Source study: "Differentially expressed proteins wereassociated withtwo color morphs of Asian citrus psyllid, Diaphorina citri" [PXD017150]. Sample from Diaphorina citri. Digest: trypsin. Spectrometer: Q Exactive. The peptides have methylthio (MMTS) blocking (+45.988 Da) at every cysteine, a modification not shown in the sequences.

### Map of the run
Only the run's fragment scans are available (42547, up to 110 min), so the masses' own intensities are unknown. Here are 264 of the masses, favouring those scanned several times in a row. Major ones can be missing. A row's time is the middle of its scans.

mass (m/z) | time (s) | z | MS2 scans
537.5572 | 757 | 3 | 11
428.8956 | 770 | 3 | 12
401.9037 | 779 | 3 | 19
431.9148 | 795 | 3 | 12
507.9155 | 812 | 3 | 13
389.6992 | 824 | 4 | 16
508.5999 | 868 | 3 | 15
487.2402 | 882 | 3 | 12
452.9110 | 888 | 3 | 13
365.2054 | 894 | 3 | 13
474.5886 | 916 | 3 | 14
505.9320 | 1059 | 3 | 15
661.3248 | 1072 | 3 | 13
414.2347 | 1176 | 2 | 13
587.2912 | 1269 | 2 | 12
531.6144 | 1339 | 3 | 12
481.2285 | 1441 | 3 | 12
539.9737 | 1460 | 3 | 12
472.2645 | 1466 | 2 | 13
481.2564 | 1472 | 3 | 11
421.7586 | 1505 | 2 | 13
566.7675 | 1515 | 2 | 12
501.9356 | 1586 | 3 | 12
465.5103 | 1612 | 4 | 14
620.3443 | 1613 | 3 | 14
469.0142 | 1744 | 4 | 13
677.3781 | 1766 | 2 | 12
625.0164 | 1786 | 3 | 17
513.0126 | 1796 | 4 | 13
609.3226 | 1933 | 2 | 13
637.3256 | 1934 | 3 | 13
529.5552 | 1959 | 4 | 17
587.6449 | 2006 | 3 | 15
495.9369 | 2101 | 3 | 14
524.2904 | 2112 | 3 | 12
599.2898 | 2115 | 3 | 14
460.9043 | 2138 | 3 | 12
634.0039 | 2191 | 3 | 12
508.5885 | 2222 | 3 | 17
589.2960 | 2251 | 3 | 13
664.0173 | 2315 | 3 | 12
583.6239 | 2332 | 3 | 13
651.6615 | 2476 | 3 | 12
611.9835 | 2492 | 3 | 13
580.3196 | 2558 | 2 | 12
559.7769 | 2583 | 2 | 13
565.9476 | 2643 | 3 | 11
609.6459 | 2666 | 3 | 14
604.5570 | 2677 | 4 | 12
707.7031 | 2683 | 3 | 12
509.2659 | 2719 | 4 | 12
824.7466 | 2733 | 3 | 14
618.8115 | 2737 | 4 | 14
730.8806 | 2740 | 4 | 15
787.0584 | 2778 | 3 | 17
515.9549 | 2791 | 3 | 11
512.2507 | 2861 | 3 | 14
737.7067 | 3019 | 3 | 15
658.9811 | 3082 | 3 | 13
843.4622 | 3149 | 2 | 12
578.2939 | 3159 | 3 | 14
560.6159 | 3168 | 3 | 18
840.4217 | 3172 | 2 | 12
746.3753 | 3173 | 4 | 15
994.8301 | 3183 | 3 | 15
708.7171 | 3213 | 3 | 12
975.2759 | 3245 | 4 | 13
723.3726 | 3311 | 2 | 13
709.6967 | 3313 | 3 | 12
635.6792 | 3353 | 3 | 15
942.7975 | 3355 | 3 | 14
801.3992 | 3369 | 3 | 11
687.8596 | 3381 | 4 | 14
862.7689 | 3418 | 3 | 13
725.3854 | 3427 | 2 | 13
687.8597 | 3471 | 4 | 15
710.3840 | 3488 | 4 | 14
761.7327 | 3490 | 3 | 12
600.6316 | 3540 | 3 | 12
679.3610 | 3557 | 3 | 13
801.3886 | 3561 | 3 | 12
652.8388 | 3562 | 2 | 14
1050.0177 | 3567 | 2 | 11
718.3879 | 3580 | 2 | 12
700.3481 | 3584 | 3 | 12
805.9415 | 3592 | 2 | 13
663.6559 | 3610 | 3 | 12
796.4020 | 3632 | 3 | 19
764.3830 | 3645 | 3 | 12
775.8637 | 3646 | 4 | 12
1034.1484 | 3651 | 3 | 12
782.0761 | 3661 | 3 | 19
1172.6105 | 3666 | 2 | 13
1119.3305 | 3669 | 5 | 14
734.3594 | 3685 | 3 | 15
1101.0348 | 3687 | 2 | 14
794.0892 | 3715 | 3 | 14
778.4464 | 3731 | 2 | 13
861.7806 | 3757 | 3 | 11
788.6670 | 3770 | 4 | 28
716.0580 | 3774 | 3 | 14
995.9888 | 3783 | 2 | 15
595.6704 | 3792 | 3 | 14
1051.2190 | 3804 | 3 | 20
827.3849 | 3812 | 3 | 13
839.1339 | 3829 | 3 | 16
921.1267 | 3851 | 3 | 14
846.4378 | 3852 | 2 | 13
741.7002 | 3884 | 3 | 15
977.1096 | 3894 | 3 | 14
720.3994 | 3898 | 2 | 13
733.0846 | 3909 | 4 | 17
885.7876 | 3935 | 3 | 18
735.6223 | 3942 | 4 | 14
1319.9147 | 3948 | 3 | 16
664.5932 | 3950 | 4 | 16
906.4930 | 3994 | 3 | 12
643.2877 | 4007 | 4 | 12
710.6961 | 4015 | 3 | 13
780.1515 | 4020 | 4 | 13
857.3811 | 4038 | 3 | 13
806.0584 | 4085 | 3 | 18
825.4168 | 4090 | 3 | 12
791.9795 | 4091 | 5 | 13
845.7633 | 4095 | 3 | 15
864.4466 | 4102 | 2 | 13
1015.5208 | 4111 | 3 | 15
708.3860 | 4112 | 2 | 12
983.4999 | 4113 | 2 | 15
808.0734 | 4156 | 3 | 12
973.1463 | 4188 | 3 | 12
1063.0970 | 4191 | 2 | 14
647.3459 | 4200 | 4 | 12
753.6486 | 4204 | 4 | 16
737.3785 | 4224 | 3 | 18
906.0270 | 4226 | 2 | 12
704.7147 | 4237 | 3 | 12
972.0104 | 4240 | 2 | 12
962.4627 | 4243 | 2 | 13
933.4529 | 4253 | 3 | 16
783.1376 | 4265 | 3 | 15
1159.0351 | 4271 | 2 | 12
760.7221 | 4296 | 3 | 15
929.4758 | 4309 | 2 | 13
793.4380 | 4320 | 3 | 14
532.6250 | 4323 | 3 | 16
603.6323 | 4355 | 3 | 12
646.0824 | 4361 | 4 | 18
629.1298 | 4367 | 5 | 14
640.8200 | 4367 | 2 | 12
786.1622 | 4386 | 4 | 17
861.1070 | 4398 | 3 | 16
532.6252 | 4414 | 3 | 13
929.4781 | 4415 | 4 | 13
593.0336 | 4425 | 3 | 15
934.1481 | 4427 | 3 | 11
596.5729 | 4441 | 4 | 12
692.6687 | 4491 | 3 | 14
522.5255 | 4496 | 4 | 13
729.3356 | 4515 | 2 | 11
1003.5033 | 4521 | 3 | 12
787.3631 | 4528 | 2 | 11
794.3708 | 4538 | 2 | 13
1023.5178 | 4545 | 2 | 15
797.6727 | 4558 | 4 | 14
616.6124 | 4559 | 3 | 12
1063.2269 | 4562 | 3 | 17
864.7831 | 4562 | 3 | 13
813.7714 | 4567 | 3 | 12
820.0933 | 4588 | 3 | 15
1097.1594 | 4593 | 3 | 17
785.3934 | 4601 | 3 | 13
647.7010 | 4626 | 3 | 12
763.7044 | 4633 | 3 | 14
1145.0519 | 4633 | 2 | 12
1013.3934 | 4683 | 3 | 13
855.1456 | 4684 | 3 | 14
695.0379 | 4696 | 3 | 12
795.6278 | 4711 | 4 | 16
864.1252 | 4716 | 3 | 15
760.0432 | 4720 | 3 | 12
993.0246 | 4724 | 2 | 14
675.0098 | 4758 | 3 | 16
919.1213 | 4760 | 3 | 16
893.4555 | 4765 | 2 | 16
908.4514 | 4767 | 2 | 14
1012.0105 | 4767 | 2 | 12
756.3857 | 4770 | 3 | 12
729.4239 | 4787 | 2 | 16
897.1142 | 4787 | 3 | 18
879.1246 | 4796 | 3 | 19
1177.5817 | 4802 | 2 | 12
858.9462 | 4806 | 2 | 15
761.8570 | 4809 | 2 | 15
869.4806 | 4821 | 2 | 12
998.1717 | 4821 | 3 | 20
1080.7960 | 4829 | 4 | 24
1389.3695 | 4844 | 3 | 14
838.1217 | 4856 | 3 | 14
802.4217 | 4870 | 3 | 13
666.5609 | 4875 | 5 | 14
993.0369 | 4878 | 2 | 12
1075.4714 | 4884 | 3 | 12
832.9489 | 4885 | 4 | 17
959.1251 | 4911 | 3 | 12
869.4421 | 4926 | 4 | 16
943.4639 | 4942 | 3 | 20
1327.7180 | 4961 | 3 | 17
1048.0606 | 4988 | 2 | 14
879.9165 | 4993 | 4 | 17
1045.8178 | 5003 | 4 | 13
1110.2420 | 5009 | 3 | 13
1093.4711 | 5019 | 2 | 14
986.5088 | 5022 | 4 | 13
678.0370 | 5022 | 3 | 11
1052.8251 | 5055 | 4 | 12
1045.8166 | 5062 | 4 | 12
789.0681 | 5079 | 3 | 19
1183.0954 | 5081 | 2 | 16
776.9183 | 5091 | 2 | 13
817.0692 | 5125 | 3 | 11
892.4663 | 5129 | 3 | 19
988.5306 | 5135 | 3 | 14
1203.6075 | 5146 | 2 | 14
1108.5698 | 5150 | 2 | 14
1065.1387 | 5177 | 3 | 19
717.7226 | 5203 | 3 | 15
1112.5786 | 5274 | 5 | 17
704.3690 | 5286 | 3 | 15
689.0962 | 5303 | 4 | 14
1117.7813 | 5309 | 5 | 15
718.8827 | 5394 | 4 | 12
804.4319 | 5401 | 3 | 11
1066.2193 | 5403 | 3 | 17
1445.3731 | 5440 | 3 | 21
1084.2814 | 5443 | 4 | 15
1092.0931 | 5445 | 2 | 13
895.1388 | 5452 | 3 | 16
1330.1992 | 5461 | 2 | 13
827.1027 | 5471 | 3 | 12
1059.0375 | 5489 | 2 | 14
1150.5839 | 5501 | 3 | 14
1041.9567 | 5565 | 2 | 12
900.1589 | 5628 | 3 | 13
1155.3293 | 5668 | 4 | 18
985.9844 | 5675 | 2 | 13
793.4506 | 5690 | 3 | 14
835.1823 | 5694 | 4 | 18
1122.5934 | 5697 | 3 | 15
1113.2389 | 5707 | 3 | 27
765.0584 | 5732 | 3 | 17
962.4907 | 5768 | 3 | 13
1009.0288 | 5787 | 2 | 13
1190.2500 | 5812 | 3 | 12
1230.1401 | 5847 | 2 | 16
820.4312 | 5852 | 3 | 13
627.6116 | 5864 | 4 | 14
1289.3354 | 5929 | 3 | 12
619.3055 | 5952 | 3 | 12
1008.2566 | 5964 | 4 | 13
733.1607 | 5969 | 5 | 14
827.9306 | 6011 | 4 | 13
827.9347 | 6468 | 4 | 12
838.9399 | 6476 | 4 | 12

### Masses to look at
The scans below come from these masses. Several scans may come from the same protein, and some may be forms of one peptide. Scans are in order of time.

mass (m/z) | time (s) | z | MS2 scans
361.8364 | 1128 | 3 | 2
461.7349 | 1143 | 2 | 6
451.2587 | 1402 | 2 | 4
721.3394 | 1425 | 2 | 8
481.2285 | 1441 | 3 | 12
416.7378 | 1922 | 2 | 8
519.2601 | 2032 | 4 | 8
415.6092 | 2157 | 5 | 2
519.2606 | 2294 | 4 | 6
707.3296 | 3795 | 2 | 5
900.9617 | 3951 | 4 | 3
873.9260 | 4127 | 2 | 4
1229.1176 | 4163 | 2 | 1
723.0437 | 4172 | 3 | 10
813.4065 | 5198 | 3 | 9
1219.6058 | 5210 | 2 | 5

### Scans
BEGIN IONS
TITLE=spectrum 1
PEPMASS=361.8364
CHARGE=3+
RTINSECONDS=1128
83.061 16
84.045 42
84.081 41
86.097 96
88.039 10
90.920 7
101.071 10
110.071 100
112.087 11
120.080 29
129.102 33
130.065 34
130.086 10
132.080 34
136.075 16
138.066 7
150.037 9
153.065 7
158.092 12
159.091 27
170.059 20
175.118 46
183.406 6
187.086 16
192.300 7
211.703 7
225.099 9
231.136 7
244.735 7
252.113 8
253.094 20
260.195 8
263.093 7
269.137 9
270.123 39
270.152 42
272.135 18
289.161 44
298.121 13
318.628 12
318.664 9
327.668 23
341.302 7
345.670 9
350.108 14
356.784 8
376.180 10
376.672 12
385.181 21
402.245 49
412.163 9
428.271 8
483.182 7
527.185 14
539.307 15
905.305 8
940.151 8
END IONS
Best candidate: QWDDHLNR - almost certain
Protein: Uncharacterized protein LOC103524647 isoform X1 (LOC103524647, A0A1S3DUM4)
Identified fragments: [(84.045, "immonium Q-17"), (86.097, "immonium L/I"), (88.039, "immonium D"), (101.071, "a1"), (110.071, "immonium H"), (112.087, "immonium R-17"), (158.092, "y1-17"), (159.091, "immonium W"), (175.118, "y1"), (225.099, "internal-DH-28"), (253.094, "internal-DH"), (270.152, "y4^2"), (272.135, "y2-17"), (289.161, "y2"), (298.121, "b2-17"), (318.664, "y5-18^2"), (327.668, "y5^2"), (376.180, "y6-18^2"), (376.672, "y6-17^2"), (385.181, "y6^2"), (402.245, "y3"), (412.163, "b3-18"), (527.185, "b4-18"), (539.307, "y4")]

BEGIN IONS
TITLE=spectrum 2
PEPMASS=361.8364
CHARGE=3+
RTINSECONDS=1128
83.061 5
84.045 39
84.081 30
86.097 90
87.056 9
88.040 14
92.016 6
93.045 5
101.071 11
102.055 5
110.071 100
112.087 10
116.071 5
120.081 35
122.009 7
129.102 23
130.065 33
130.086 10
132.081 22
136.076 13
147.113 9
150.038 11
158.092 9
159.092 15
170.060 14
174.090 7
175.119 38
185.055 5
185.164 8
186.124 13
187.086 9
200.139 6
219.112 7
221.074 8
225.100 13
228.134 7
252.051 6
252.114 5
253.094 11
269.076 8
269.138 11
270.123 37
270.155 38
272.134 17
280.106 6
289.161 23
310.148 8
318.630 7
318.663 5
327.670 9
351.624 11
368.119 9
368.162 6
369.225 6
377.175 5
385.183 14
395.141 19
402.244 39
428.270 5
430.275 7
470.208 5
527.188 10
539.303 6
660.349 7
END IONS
The same precursor as scan 1 and at about the same time. Shared peaks include scan 1's y1, y2, y3, y4, y4^2, y5^2 and y6^2.
Best candidate: QWDDHLNR - almost certain
Protein: Uncharacterized protein LOC103524647 isoform X1 (LOC103524647, A0A1S3DUM4)
Identified fragments: [(84.045, "immonium Q-17"), (86.097, "immonium L/I"), (87.056, "immonium N"), (88.040, "immonium D"), (101.071, "a1"), (110.071, "immonium H"), (112.087, "immonium R-17"), (158.092, "y1-17"), (159.092, "immonium W"), (175.119, "y1"), (200.139, "internal-LN-28"), (225.100, "internal-DH-28"), (228.134, "internal-LN"), (253.094, "internal-DH"), (270.155, "y4^2"), (272.134, "y2-17"), (289.161, "y2"), (318.663, "y5-18^2"), (327.670, "y5^2"), (368.119, "internal-DDH"), (385.183, "y6^2"), (402.244, "y3"), (527.188, "b4-18"), (539.303, "y4")]

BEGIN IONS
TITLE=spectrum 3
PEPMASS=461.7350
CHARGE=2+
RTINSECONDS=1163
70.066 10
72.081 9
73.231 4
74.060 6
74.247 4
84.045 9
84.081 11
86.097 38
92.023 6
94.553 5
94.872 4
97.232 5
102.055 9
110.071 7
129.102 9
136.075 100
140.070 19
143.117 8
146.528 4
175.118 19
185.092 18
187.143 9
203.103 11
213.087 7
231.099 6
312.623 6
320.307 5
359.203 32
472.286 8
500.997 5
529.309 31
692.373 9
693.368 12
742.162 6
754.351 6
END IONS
Best candidate: ETYGISPR - almost certain
Protein: Uncharacterized protein LOC103524647 isoform X1 (LOC103524647, A0A1S3DUM4)
Identified fragments: [(70.066, "immonium P"), (74.060, "immonium T"), (84.045, "immonium E-18"), (86.097, "immonium L/I"), (102.055, "a1"), (136.075, "immonium Y"), (175.118, "y1"), (185.092, "internal-SP"), (203.103, "a2"), (213.087, "b2-18"), (231.099, "b2"), (359.203, "y3"), (472.286, "y4"), (529.309, "y5"), (692.373, "y6")]

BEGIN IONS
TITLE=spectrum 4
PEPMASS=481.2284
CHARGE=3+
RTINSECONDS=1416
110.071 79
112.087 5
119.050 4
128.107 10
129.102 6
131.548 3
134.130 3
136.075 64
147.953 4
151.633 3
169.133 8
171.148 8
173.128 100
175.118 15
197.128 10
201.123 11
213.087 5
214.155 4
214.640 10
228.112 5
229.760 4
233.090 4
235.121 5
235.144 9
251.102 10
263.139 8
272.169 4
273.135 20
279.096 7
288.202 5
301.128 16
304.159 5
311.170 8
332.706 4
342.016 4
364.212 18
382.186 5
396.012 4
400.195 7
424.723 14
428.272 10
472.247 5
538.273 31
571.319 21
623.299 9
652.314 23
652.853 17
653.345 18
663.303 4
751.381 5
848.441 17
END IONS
Best candidate: SIYDDPVNPHER - almost certain
Protein: Uncharacterized protein LOC103524647 isoform X1 (LOC103524647, A0A1S3DUM4)
Identified fragments: [(110.071, "immonium H"), (112.087, "immonium R-17"), (136.075, "immonium Y"), (169.133, "internal-PV-28"), (173.128, "a2"), (175.118, "y1"), (197.128, "internal-PV"), (201.123, "b2"), (213.087, "internal-DP"), (235.121, "internal-PH"), (251.102, "internal-YD-28"), (279.096, "internal-YD"), (304.159, "y2"), (311.170, "internal-PVN"), (424.723, "y7^2"), (538.273, "y4"), (652.314, "y5"), (751.381, "y6"), (848.441, "y7")]

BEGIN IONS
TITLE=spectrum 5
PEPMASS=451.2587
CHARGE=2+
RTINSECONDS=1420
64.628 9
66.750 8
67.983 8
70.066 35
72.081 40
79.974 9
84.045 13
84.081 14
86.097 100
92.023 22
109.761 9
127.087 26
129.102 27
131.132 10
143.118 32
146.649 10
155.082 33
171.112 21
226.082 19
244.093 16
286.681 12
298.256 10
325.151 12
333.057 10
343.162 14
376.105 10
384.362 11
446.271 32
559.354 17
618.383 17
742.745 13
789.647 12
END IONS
Best candidate: ENVLAVTR - highly likely
Protein: V-type proton ATPase subunit B isoform X1 (LOC103514746, A0A3Q0J4U1)
Identified fragments: [(72.081, "immonium V"), (84.045, "immonium E-18"), (86.097, "immonium L/I"), (226.082, "b2-18"), (244.093, "b2"), (325.151, "b3-18"), (343.162, "b3"), (446.271, "y4"), (559.354, "y5")]

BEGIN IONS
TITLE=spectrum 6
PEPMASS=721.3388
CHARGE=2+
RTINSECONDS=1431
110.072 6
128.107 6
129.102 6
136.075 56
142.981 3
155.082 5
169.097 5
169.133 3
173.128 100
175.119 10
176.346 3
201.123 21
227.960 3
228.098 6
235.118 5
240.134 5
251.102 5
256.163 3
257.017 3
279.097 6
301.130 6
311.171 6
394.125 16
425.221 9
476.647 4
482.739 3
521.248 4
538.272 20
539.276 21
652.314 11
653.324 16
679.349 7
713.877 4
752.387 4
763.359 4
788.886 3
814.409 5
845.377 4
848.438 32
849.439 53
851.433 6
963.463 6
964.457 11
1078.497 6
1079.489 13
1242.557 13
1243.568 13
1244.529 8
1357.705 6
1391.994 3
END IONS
The same neutral mass as scan 4, at another charge and at about the same time. Recurring here: scan 4's b2, y1, y4, y5 and y7.
Best candidate: SIYDDPVNPHER - almost certain
Protein: Uncharacterized protein LOC103524647 isoform X1 (LOC103524647, A0A1S3DUM4)
Identified fragments: [(110.072, "immonium H"), (136.075, "immonium Y"), (173.128, "a2"), (175.119, "y1"), (201.123, "b2"), (235.118, "internal-PH"), (251.102, "internal-YD-28"), (279.097, "internal-YD"), (311.171, "internal-PVN"), (394.125, "internal-YDD"), (521.248, "y4-17"), (538.272, "y4"), (652.314, "y5"), (848.438, "y7"), (963.463, "y8"), (1078.497, "y9")]

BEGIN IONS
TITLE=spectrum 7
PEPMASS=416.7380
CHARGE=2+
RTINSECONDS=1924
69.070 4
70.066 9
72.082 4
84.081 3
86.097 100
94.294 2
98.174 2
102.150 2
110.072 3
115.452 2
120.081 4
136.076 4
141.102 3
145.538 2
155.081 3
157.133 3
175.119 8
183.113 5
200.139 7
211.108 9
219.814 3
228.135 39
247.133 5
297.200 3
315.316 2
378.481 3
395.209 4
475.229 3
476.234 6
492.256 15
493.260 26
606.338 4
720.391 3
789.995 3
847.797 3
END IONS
Best candidate: INIPGYR - highly likely
Protein: Uncharacterized protein LOC103524647 isoform X1 (LOC103524647, A0A1S3DUM4)
Identified fragments: [(70.066, "immonium P"), (86.097, "immonium L/I"), (136.076, "immonium Y"), (155.081, "internal-PG"), (175.119, "y1"), (200.139, "a2"), (211.108, "b2-17"), (228.135, "b2"), (395.209, "y3"), (475.229, "y4-17"), (492.256, "y4")]

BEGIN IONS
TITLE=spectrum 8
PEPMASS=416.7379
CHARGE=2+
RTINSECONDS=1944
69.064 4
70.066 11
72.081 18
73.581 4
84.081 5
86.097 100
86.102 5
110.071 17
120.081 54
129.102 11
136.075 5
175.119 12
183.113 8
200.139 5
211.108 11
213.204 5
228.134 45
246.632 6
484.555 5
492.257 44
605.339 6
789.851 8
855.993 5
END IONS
Same precursor as scan 7 and at about the same time. Shared peaks include that scan's b2, y1 and y4.
Best candidate: INIPGYR - highly likely
Protein: Uncharacterized protein LOC103524647 isoform X1 (LOC103524647, A0A1S3DUM4)
Identified fragments: [(70.066, "immonium P"), (86.097, "immonium L/I"), (136.075, "immonium Y"), (175.119, "y1"), (200.139, "a2"), (211.108, "b2-17"), (228.134, "b2"), (246.632, "y4^2"), (492.257, "y4"), (605.339, "y5")]

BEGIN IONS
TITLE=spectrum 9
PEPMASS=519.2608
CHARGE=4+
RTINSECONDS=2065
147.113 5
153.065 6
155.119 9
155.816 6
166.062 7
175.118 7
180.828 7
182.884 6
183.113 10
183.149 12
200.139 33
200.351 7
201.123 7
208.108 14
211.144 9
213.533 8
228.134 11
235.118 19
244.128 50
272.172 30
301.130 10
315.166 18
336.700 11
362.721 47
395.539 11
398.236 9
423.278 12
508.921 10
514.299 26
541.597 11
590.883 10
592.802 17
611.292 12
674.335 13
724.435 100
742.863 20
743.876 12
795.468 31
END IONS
Best candidate: NIQPHHYPHYDRPFPR - highly likely
Protein: Uncharacterized protein LOC103524647 isoform X1 (LOC103524647, A0A1S3DUM4)
Identified fragments: [(175.118, "y1"), (200.139, "a2"), (228.134, "b2"), (272.172, "y2"), (336.700, "y5^2"), (395.539, "y9^3"), (592.802, "y9^2"), (674.335, "y10^2"), (742.863, "y11^2")]
Looks chimeric with: SGVAPLLEPR (2+, m/z 519.80): b3 244.128, b4 315.166, y4 514.299, y6 724.435, y7 795.468

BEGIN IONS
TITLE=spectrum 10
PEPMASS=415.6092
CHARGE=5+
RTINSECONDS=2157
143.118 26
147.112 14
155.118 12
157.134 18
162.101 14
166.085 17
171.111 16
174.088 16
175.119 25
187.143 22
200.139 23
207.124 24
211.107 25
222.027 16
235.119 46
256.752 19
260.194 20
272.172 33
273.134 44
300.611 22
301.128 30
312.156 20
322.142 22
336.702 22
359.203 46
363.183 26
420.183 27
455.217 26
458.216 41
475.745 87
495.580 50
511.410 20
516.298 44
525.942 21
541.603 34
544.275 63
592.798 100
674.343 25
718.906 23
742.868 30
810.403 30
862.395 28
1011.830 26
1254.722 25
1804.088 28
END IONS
Same neutral mass as scan 9, in a different charge state, but 2 min later. Shared peaks include that scan's y1, y2, y5^2, y9^2, y10^2 and y11^2.
Best candidate: NIQPHHYPHYDRPFPR - almost certain
Protein: Uncharacterized protein LOC103524647 isoform X1 (LOC103524647, A0A1S3DUM4)
Identified fragments: [(175.119, "y1"), (200.139, "a2"), (207.124, "internal-PH-28"), (211.107, "b2-17"), (235.119, "internal-PH"), (272.172, "y2"), (273.134, "internal-HY-28"), (301.128, "internal-HY"), (336.702, "y5^2"), (363.183, "y8^3"), (475.745, "y7^2"), (495.580, "y11^3"), (516.298, "y4"), (544.275, "y8^2"), (592.798, "y9^2"), (674.343, "y10^2"), (742.868, "y11^2")]

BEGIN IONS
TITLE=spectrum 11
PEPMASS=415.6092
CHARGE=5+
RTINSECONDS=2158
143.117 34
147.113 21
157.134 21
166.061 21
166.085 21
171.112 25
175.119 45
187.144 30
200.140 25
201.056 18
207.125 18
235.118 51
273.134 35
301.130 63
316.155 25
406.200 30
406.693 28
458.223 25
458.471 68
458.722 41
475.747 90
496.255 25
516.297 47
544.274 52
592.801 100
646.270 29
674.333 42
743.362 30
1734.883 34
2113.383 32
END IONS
Same precursor as scan 10 and at about the same time. Shared peaks include scan 10's y1, y4, y7^2, y8^2, y9^2 and y10^2.
Best candidate: NIQPHHYPHYDRPFPR - highly likely
Protein: Uncharacterized protein LOC103524647 isoform X1 (LOC103524647, A0A1S3DUM4)
Identified fragments: [(175.119, "y1"), (200.140, "a2"), (475.747, "y7^2"), (516.297, "y4"), (544.274, "y8^2"), (592.801, "y9^2"), (674.333, "y10^2")]

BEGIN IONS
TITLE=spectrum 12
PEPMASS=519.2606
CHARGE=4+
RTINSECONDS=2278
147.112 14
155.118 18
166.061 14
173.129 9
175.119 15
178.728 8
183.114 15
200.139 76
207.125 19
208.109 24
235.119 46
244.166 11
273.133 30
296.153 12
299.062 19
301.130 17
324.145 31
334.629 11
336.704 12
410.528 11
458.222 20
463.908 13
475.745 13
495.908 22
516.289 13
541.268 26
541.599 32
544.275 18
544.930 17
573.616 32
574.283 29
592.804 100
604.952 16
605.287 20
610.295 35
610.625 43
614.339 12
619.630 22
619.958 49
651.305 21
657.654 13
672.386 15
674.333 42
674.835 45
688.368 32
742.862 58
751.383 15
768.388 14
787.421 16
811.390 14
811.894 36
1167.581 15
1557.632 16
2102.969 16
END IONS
The same precursor as scan 9, but 4 min later. Shared peaks include that scan's y1, y5^2, y9^2, y10^2 and y11^2.
Best candidate: NIQPHHYPHYDRPFPR - almost certain
Protein: Uncharacterized protein LOC103524647 isoform X1 (LOC103524647, A0A1S3DUM4)
Identified fragments: [(175.119, "y1"), (200.139, "a2"), (336.704, "y5^2"), (475.745, "y7^2"), (516.289, "y4"), (541.268, "y12^3"), (541.599, "y12^3 isotope"), (544.275, "y8^2"), (573.616, "y13^3"), (592.804, "y9^2"), (672.386, "y5"), (674.333, "y10^2"), (674.835, "y10^2 isotope"), (742.862, "y11^2"), (787.421, "y6"), (811.390, "y12^2"), (1167.581, "y9-17")]

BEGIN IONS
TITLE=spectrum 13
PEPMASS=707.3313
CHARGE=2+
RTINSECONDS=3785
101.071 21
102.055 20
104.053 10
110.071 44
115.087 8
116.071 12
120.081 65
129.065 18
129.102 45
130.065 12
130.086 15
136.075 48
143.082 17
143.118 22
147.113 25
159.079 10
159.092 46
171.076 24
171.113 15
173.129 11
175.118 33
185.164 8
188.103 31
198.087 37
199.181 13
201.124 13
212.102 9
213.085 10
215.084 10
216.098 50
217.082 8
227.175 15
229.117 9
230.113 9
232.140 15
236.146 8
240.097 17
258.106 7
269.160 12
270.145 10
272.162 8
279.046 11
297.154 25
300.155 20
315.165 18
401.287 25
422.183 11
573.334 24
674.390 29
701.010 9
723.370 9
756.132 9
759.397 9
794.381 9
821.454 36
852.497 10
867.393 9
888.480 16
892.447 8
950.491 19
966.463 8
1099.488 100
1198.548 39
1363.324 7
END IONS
Best candidate: NTVCEFTGDILR - almost certain
Protein: V-type proton ATPase subunit B isoform X1 (LOC103514746, A0A3Q0J4U1)
Identified fragments: [(102.055, "immonium E"), (120.081, "immonium F"), (173.129, "internal-TV-28"), (175.118, "y1"), (188.103, "a2"), (198.087, "b2-18"), (199.181, "internal-IL-28"), (201.124, "internal-TV"), (216.098, "b2"), (227.175, "internal-IL"), (229.117, "internal-DI"), (279.046, "internal-CE"), (297.154, "b3-18"), (315.165, "b3"), (401.287, "y3"), (573.334, "y5"), (674.390, "y6"), (821.454, "y7"), (950.491, "y8"), (1099.488, "y9"), (1198.548, "y10")]

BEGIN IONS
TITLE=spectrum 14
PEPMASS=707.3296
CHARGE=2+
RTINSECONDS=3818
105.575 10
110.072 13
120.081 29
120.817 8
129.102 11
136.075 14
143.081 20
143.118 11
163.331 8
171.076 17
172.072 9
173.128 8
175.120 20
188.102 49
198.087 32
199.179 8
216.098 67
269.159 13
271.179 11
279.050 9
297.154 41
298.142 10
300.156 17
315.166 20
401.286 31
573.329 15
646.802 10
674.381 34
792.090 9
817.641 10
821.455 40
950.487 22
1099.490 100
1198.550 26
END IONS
Same precursor as scan 13. The peaks in common include scan 13's y1, y3, y5, y6, y7, y8, y9 and y10.
Best candidate: NTVCEFTGDILR - almost certain
Protein: V-type proton ATPase subunit B isoform X1 (LOC103514746, A0A3Q0J4U1)
Identified fragments: [(120.081, "immonium F"), (175.120, "y1"), (188.102, "a2"), (198.087, "b2-18"), (216.098, "b2"), (271.179, "y2-17"), (297.154, "b3-18"), (298.142, "b3-17"), (315.166, "b3"), (401.286, "y3"), (573.329, "y5"), (674.381, "y6"), (821.455, "y7"), (950.487, "y8"), (1099.490, "y9"), (1198.550, "y10")]

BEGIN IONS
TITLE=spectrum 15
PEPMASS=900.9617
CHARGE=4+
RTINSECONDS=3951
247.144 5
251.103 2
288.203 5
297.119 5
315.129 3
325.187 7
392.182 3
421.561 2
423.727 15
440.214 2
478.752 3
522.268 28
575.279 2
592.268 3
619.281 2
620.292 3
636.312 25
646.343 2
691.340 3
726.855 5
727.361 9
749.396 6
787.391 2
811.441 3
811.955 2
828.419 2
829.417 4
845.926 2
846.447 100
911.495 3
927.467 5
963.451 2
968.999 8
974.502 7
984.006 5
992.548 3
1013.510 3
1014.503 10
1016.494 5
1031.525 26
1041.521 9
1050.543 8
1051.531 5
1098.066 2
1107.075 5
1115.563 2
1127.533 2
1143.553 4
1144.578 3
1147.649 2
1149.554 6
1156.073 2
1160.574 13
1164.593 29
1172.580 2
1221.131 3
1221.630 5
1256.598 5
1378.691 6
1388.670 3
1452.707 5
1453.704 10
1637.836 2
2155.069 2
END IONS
Best candidate: VFN[Deamidated]GSGKPIDKGPPILAEDYLDIEGQPINPYSR - highly likely
Protein: V-type proton ATPase subunit B isoform X1 (LOC103514746, A0A3Q0J4U1)
Identified fragments: [(247.144, "b2"), (251.103, "internal-YS"), (297.119, "internal-EGQ-18"), (315.129, "internal-EGQ"), (325.187, "internal-PIN"), (392.182, "internal-DYL"), (423.727, "y7^2"), (478.752, "y8-18^2"), (522.268, "y4"), (619.281, "y5-17"), (636.312, "y5"), (646.343, "b19^3"), (691.340, "b7"), (749.396, "y6"), (811.441, "b16^2"), (829.417, "y7-17"), (846.447, "y7"), (911.495, "b18^2"), (968.999, "b19^2"), (974.502, "y8"), (1013.510, "y9-18"), (1014.503, "y9-17"), (1016.494, "b10"), (1031.525, "y9"), (1041.521, "b20-18^2"), (1050.543, "b20^2"), (1098.066, "b21-18^2"), (1107.075, "b21^2"), (1143.553, "y10-17"), (1144.578, "b11"), (1156.073, "b22-17^2"), (1160.574, "y10"), (1164.593, "b22^2"), (1221.131, "b23^2"), (1221.630, "b23^2 isotope"), (1378.691, "b14-17"), (1388.670, "y12")]

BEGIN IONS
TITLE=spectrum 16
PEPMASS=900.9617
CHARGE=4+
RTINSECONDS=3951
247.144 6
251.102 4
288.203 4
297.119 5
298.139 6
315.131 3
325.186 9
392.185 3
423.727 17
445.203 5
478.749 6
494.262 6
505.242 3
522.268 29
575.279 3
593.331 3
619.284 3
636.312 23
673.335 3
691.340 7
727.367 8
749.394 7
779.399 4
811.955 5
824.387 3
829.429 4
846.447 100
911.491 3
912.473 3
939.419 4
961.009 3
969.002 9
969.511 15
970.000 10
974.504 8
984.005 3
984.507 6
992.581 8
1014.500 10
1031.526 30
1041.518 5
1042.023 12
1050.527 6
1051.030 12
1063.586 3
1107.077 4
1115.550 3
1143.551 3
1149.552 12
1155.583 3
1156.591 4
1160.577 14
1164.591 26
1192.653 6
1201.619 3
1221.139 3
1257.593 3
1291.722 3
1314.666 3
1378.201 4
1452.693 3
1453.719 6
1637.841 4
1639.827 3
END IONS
Same precursor as scan 15 and at about the same time. Shared peaks include scan 15's y4, y5, y6, y7, y7^2, y8, y9 and y10.
Best candidate: VFN[Deamidated]GSGKPIDKGPPILAEDYLDIEGQPINPYSR - more likely than not
Protein: V-type proton ATPase subunit B isoform X1 (LOC103514746, A0A3Q0J4U1), if the peptide is right
Identified fragments: [(247.144, "b2"), (251.102, "internal-YS"), (297.119, "internal-EGQ-18"), (315.131, "internal-EGQ"), (325.186, "internal-PIN"), (392.185, "internal-DYL"), (423.727, "y7^2"), (478.749, "y8-18^2"), (505.242, "y4-17"), (522.268, "y4"), (619.284, "y5-17"), (636.312, "y5"), (673.335, "b7-18"), (691.340, "b7"), (749.394, "y6"), (846.447, "y7"), (911.491, "b18^2"), (969.002, "b19^2"), (969.511, "b19^2 isotope"), (974.504, "y8"), (1014.500, "y9-17"), (1031.526, "y9"), (1042.023, "b20-17^2"), (1050.527, "b20^2"), (1051.030, "b20^2 isotope"), (1107.077, "b21^2"), (1143.551, "y10-17"), (1155.583, "b22-18^2"), (1160.577, "y10"), (1164.591, "b22^2"), (1201.619, "b12"), (1221.139, "b23^2"), (1378.201, "b26^2")]

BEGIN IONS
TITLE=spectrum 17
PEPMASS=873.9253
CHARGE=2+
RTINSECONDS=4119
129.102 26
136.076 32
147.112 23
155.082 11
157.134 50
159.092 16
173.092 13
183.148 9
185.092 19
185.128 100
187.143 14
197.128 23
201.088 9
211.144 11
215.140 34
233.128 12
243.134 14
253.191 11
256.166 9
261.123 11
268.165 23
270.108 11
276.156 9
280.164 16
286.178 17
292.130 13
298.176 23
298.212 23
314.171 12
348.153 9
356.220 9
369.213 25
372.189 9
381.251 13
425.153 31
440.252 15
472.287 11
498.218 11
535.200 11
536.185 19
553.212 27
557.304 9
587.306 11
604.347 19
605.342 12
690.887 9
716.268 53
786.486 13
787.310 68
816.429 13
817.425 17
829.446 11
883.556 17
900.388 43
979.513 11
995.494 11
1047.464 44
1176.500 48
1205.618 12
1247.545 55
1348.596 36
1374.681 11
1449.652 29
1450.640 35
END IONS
Best candidate: LALTTAEFLAYQCEK - almost certain
Protein: V-type proton ATPase subunit B isoform X1 (LOC103514746, A0A3Q0J4U1)
Identified fragments: [(129.102, "y1-18"), (136.076, "immonium Y"), (147.112, "y1"), (155.082, "internal-TA-18"), (157.134, "a2"), (173.092, "internal-TA"), (185.128, "b2"), (187.143, "internal-LT-28"), (197.128, "internal-LT-18"), (201.088, "internal-AE"), (215.140, "internal-LT"), (268.165, "internal-ALT-18"), (276.156, "y2"), (286.178, "internal-ALT"), (292.130, "internal-YQ"), (298.212, "b3"), (348.153, "internal-AEF"), (381.251, "b4-18"), (425.153, "y3"), (535.200, "y4-18"), (536.185, "y4-17"), (553.212, "y4"), (716.268, "y5"), (787.310, "y6"), (829.446, "b8-18"), (900.388, "y7"), (1047.464, "y8"), (1176.500, "y9"), (1247.545, "y10"), (1348.596, "y11"), (1449.652, "y12")]

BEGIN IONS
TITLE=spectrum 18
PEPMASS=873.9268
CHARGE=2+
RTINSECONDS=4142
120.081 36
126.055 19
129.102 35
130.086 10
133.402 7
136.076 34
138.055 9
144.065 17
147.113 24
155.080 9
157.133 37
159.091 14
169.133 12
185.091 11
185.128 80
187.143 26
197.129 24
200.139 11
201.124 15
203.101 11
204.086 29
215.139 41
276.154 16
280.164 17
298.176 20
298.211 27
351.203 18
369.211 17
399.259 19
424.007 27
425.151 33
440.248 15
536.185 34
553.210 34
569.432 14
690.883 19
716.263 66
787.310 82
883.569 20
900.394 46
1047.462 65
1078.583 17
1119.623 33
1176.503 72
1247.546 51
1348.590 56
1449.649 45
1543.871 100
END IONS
The same precursor as scan 17 and at about the same time. Recurring here: scan 17's y4, y6, y7, y8, y9, y10, y11 and y12.
Best candidate: LALTTAEFLAYQCEK - almost certain
Protein: V-type proton ATPase subunit B isoform X1 (LOC103514746, A0A3Q0J4U1)
Identified fragments: [(120.081, "immonium F"), (129.102, "y1-18"), (130.086, "y1-17"), (136.076, "immonium Y"), (147.113, "y1"), (157.133, "a2"), (185.091, "internal-TT-18"), (185.128, "b2"), (187.143, "internal-LT-28"), (197.129, "internal-LT-18"), (203.101, "internal-TT"), (215.139, "internal-LT"), (276.154, "y2"), (298.211, "b3"), (399.259, "b4"), (425.151, "y3"), (536.185, "y4-17"), (553.210, "y4"), (787.310, "y6"), (900.394, "y7"), (1047.462, "y8"), (1176.503, "y9"), (1247.546, "y10"), (1348.590, "y11"), (1449.649, "y12")]

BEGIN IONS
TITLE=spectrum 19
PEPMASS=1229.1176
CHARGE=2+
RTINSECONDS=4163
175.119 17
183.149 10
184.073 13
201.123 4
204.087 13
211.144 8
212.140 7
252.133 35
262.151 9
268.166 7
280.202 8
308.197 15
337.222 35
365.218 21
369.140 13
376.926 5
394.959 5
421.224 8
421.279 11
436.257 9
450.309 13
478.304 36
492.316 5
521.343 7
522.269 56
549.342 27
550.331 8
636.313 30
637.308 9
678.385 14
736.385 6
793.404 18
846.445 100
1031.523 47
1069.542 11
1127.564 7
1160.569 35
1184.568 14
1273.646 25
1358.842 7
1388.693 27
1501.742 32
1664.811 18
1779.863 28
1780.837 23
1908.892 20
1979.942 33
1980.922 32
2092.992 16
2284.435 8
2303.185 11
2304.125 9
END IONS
Against scan 15, this peptide measures about 1143.60 Da lighter. The peaks in common include scan 15's y4, y5, y7, y9, y10 and y12.
Best candidate: GPPILAEDYLDIEGQPINPYSR - almost certain
Protein: V-type proton ATPase subunit B isoform X1 (LOC103514746, A0A3Q0J4U1)
Identified fragments: [(175.119, "y1"), (183.149, "internal-PI-28"), (211.144, "internal-PI"), (252.133, "b3"), (262.151, "y2"), (308.197, "internal-PPI"), (337.222, "a4"), (365.218, "b4"), (421.279, "internal-PPIL"), (450.309, "a5"), (478.304, "b5"), (492.316, "internal-PPILA"), (521.343, "a6"), (522.269, "y4"), (549.342, "b6"), (636.313, "y5"), (678.385, "b7"), (793.404, "b8"), (846.445, "y7"), (1031.523, "y9"), (1069.542, "b10"), (1160.569, "y10"), (1184.568, "b11"), (1273.646, "y11"), (1388.693, "y12"), (1501.742, "y13"), (1664.811, "y14"), (1779.863, "y15"), (1908.892, "y16"), (1979.942, "y17"), (2092.992, "y18"), (2303.185, "y20")]

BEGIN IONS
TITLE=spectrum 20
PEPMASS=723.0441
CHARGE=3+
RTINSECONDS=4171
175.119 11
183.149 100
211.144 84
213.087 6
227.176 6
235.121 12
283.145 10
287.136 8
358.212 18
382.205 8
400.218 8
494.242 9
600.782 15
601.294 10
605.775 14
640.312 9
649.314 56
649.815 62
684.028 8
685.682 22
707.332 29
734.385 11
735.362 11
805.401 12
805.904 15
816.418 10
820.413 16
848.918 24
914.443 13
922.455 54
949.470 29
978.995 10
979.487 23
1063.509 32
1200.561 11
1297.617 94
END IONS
Best candidate: IPIFSAAGLPHNEIAAQICR - almost certain
Protein: V-type proton ATPase subunit B isoform X1 (LOC103514746, A0A3Q0J4U1)
Identified fragments: [(175.119, "y1"), (183.149, "a2"), (211.144, "b2"), (235.121, "internal-PH"), (287.136, "internal-SAAG"), (358.212, "internal-PIF"), (600.782, "y10^2"), (640.312, "y11-18^2"), (649.314, "y11^2"), (649.815, "y11^2 isotope"), (707.332, "y6"), (805.401, "y15^2"), (805.904, "y15^2 isotope"), (820.413, "y7"), (848.918, "y16^2"), (922.455, "y17^2"), (949.470, "y8"), (978.995, "y18^2"), (1063.509, "y9"), (1200.561, "y10"), (1297.617, "y11")]

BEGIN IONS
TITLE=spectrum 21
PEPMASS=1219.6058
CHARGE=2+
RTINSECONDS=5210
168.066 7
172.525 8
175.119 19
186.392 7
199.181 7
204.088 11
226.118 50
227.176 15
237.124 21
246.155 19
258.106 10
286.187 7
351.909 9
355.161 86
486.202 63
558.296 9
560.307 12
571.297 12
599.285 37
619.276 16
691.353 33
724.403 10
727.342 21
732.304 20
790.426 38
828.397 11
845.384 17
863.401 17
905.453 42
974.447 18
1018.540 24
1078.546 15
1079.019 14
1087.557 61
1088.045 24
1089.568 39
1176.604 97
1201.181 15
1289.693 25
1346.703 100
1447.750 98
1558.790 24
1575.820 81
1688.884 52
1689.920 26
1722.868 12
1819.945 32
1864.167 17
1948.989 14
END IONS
Best candidate: TYPQEMIQTGISAIDVMNSIAR - almost certain
Protein: V-type proton ATPase subunit B isoform X1 (LOC103514746, A0A3Q0J4U1)
Identified fragments: [(175.119, "y1"), (226.118, "internal-PQ"), (237.124, "a2"), (246.155, "y2"), (355.161, "internal-PQE"), (486.202, "internal-PQEM"), (560.307, "y5"), (599.285, "internal-PQEMI"), (619.276, "b5"), (691.353, "y6"), (727.342, "internal-PQEMIQ"), (732.304, "b6-18"), (790.426, "y7"), (845.384, "b7-18"), (863.401, "b7"), (905.453, "y8"), (974.447, "b8-17"), (1018.540, "y9"), (1078.546, "y20-18^2"), (1079.019, "y20-17^2"), (1087.557, "y20^2"), (1089.568, "y10"), (1176.604, "y11"), (1289.693, "y12"), (1346.703, "y13"), (1447.750, "y14"), (1558.790, "y15-17"), (1575.820, "y15"), (1688.884, "y16"), (1819.945, "y17"), (1948.989, "y18")]

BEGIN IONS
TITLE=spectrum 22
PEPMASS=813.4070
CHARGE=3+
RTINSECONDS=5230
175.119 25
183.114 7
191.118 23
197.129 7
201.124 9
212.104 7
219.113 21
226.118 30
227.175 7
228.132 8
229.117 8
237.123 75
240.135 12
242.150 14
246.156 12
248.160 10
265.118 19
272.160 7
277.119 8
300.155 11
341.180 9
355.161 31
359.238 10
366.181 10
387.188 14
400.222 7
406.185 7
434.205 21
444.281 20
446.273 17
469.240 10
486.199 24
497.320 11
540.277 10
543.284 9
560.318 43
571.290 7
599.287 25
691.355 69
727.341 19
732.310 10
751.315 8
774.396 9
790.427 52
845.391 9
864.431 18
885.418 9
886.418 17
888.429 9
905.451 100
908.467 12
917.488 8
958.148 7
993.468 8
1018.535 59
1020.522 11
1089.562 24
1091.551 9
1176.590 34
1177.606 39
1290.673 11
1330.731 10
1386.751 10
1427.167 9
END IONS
Same neutral mass as scan 21, in a different charge state and at about the same time. The peaks in common include scan 21's y1, y2, y5, y6, y7, y8, y9 and y10.
Best candidate: TYPQEMIQTGISAIDVMNSIAR - almost certain
Protein: V-type proton ATPase subunit B isoform X1 (LOC103514746, A0A3Q0J4U1)
Identified fragments: [(175.119, "y1"), (183.114, "internal-IS-18"), (201.124, "internal-IS"), (226.118, "internal-PQ"), (229.117, "internal-ID"), (237.123, "a2"), (242.150, "internal-IQ"), (246.156, "y2"), (265.118, "b2"), (272.160, "internal-TGI"), (300.155, "internal-AID"), (355.161, "internal-PQE"), (359.238, "y3"), (387.188, "internal-SAID"), (400.222, "internal-IQTG"), (446.273, "y4"), (486.199, "internal-PQEM"), (543.284, "y5-17"), (560.318, "y5"), (599.287, "internal-PQEMI"), (691.355, "y6"), (727.341, "internal-PQEMIQ"), (732.310, "b6-18"), (790.427, "y7"), (845.391, "b7-18"), (888.429, "y8-17"), (905.451, "y8"), (1018.535, "y9"), (1089.562, "y10")]

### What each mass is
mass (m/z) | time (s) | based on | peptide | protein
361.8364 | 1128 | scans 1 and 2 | QWDDHLNR | Uncharacterized protein LOC103524647 isoform X1 (A0A1S3DUM4)
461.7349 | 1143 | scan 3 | ETYGISPR | Uncharacterized protein LOC103524647 isoform X1 (A0A1S3DUM4)
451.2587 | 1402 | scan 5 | ENVLAVTR | V-type proton ATPase subunit B isoform X1 (A0A3Q0J4U1)
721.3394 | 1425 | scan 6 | SIYDDPVNPHER | Uncharacterized protein LOC103524647 isoform X1 (A0A1S3DUM4)
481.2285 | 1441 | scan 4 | SIYDDPVNPHER | Uncharacterized protein LOC103524647 isoform X1 (A0A1S3DUM4)
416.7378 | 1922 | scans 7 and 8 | INIPGYR | Uncharacterized protein LOC103524647 isoform X1 (A0A1S3DUM4)
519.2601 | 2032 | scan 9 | NIQPHHYPHYDRPFPR | Uncharacterized protein LOC103524647 isoform X1 (A0A1S3DUM4)
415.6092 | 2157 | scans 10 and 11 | NIQPHHYPHYDRPFPR | Uncharacterized protein LOC103524647 isoform X1 (A0A1S3DUM4)
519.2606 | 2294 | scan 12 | NIQPHHYPHYDRPFPR | Uncharacterized protein LOC103524647 isoform X1 (A0A1S3DUM4)
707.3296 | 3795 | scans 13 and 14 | NTVCEFTGDILR | V-type proton ATPase subunit B isoform X1 (A0A3Q0J4U1)
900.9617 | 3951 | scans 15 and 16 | VFN[Deamidated]GSGKPIDKGPPILAEDYLDIEGQPINPYSR | V-type proton ATPase subunit B isoform X1 (A0A3Q0J4U1)
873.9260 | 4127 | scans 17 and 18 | LALTTAEFLAYQCEK | V-type proton ATPase subunit B isoform X1 (A0A3Q0J4U1)
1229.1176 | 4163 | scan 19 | GPPILAEDYLDIEGQPINPYSR | V-type proton ATPase subunit B isoform X1 (A0A3Q0J4U1)
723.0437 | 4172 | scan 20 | IPIFSAAGLPHNEIAAQICR | V-type proton ATPase subunit B isoform X1 (A0A3Q0J4U1)
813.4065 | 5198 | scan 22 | TYPQEMIQTGISAIDVMNSIAR | V-type proton ATPase subunit B isoform X1 (A0A3Q0J4U1)
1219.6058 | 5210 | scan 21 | TYPQEMIQTGISAIDVMNSIAR | V-type proton ATPase subunit B isoform X1 (A0A3Q0J4U1)

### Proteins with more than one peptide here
- Scans 1, 2, 3, 4, 6, 7, 8, 9, 10, 11 and 12: 5 peptides of Uncharacterized protein LOC103524647 isoform X1 (LOC103524647, A0A1S3DUM4). These scans cover residues 87-105, 112-135 and 183-190 of its 241 residues.
- Scans 5, 13, 14, 15, 17, 18, 19, 20, 21 and 22: 7 peptides of V-type proton ATPase subunit B isoform X1 (LOC103514746, A0A3Q0J4U1). These scans cover residues 11-18, 90-101, 112-166, 170-189 and 259-273 of its 350 residues. Scan 16 may belong here too.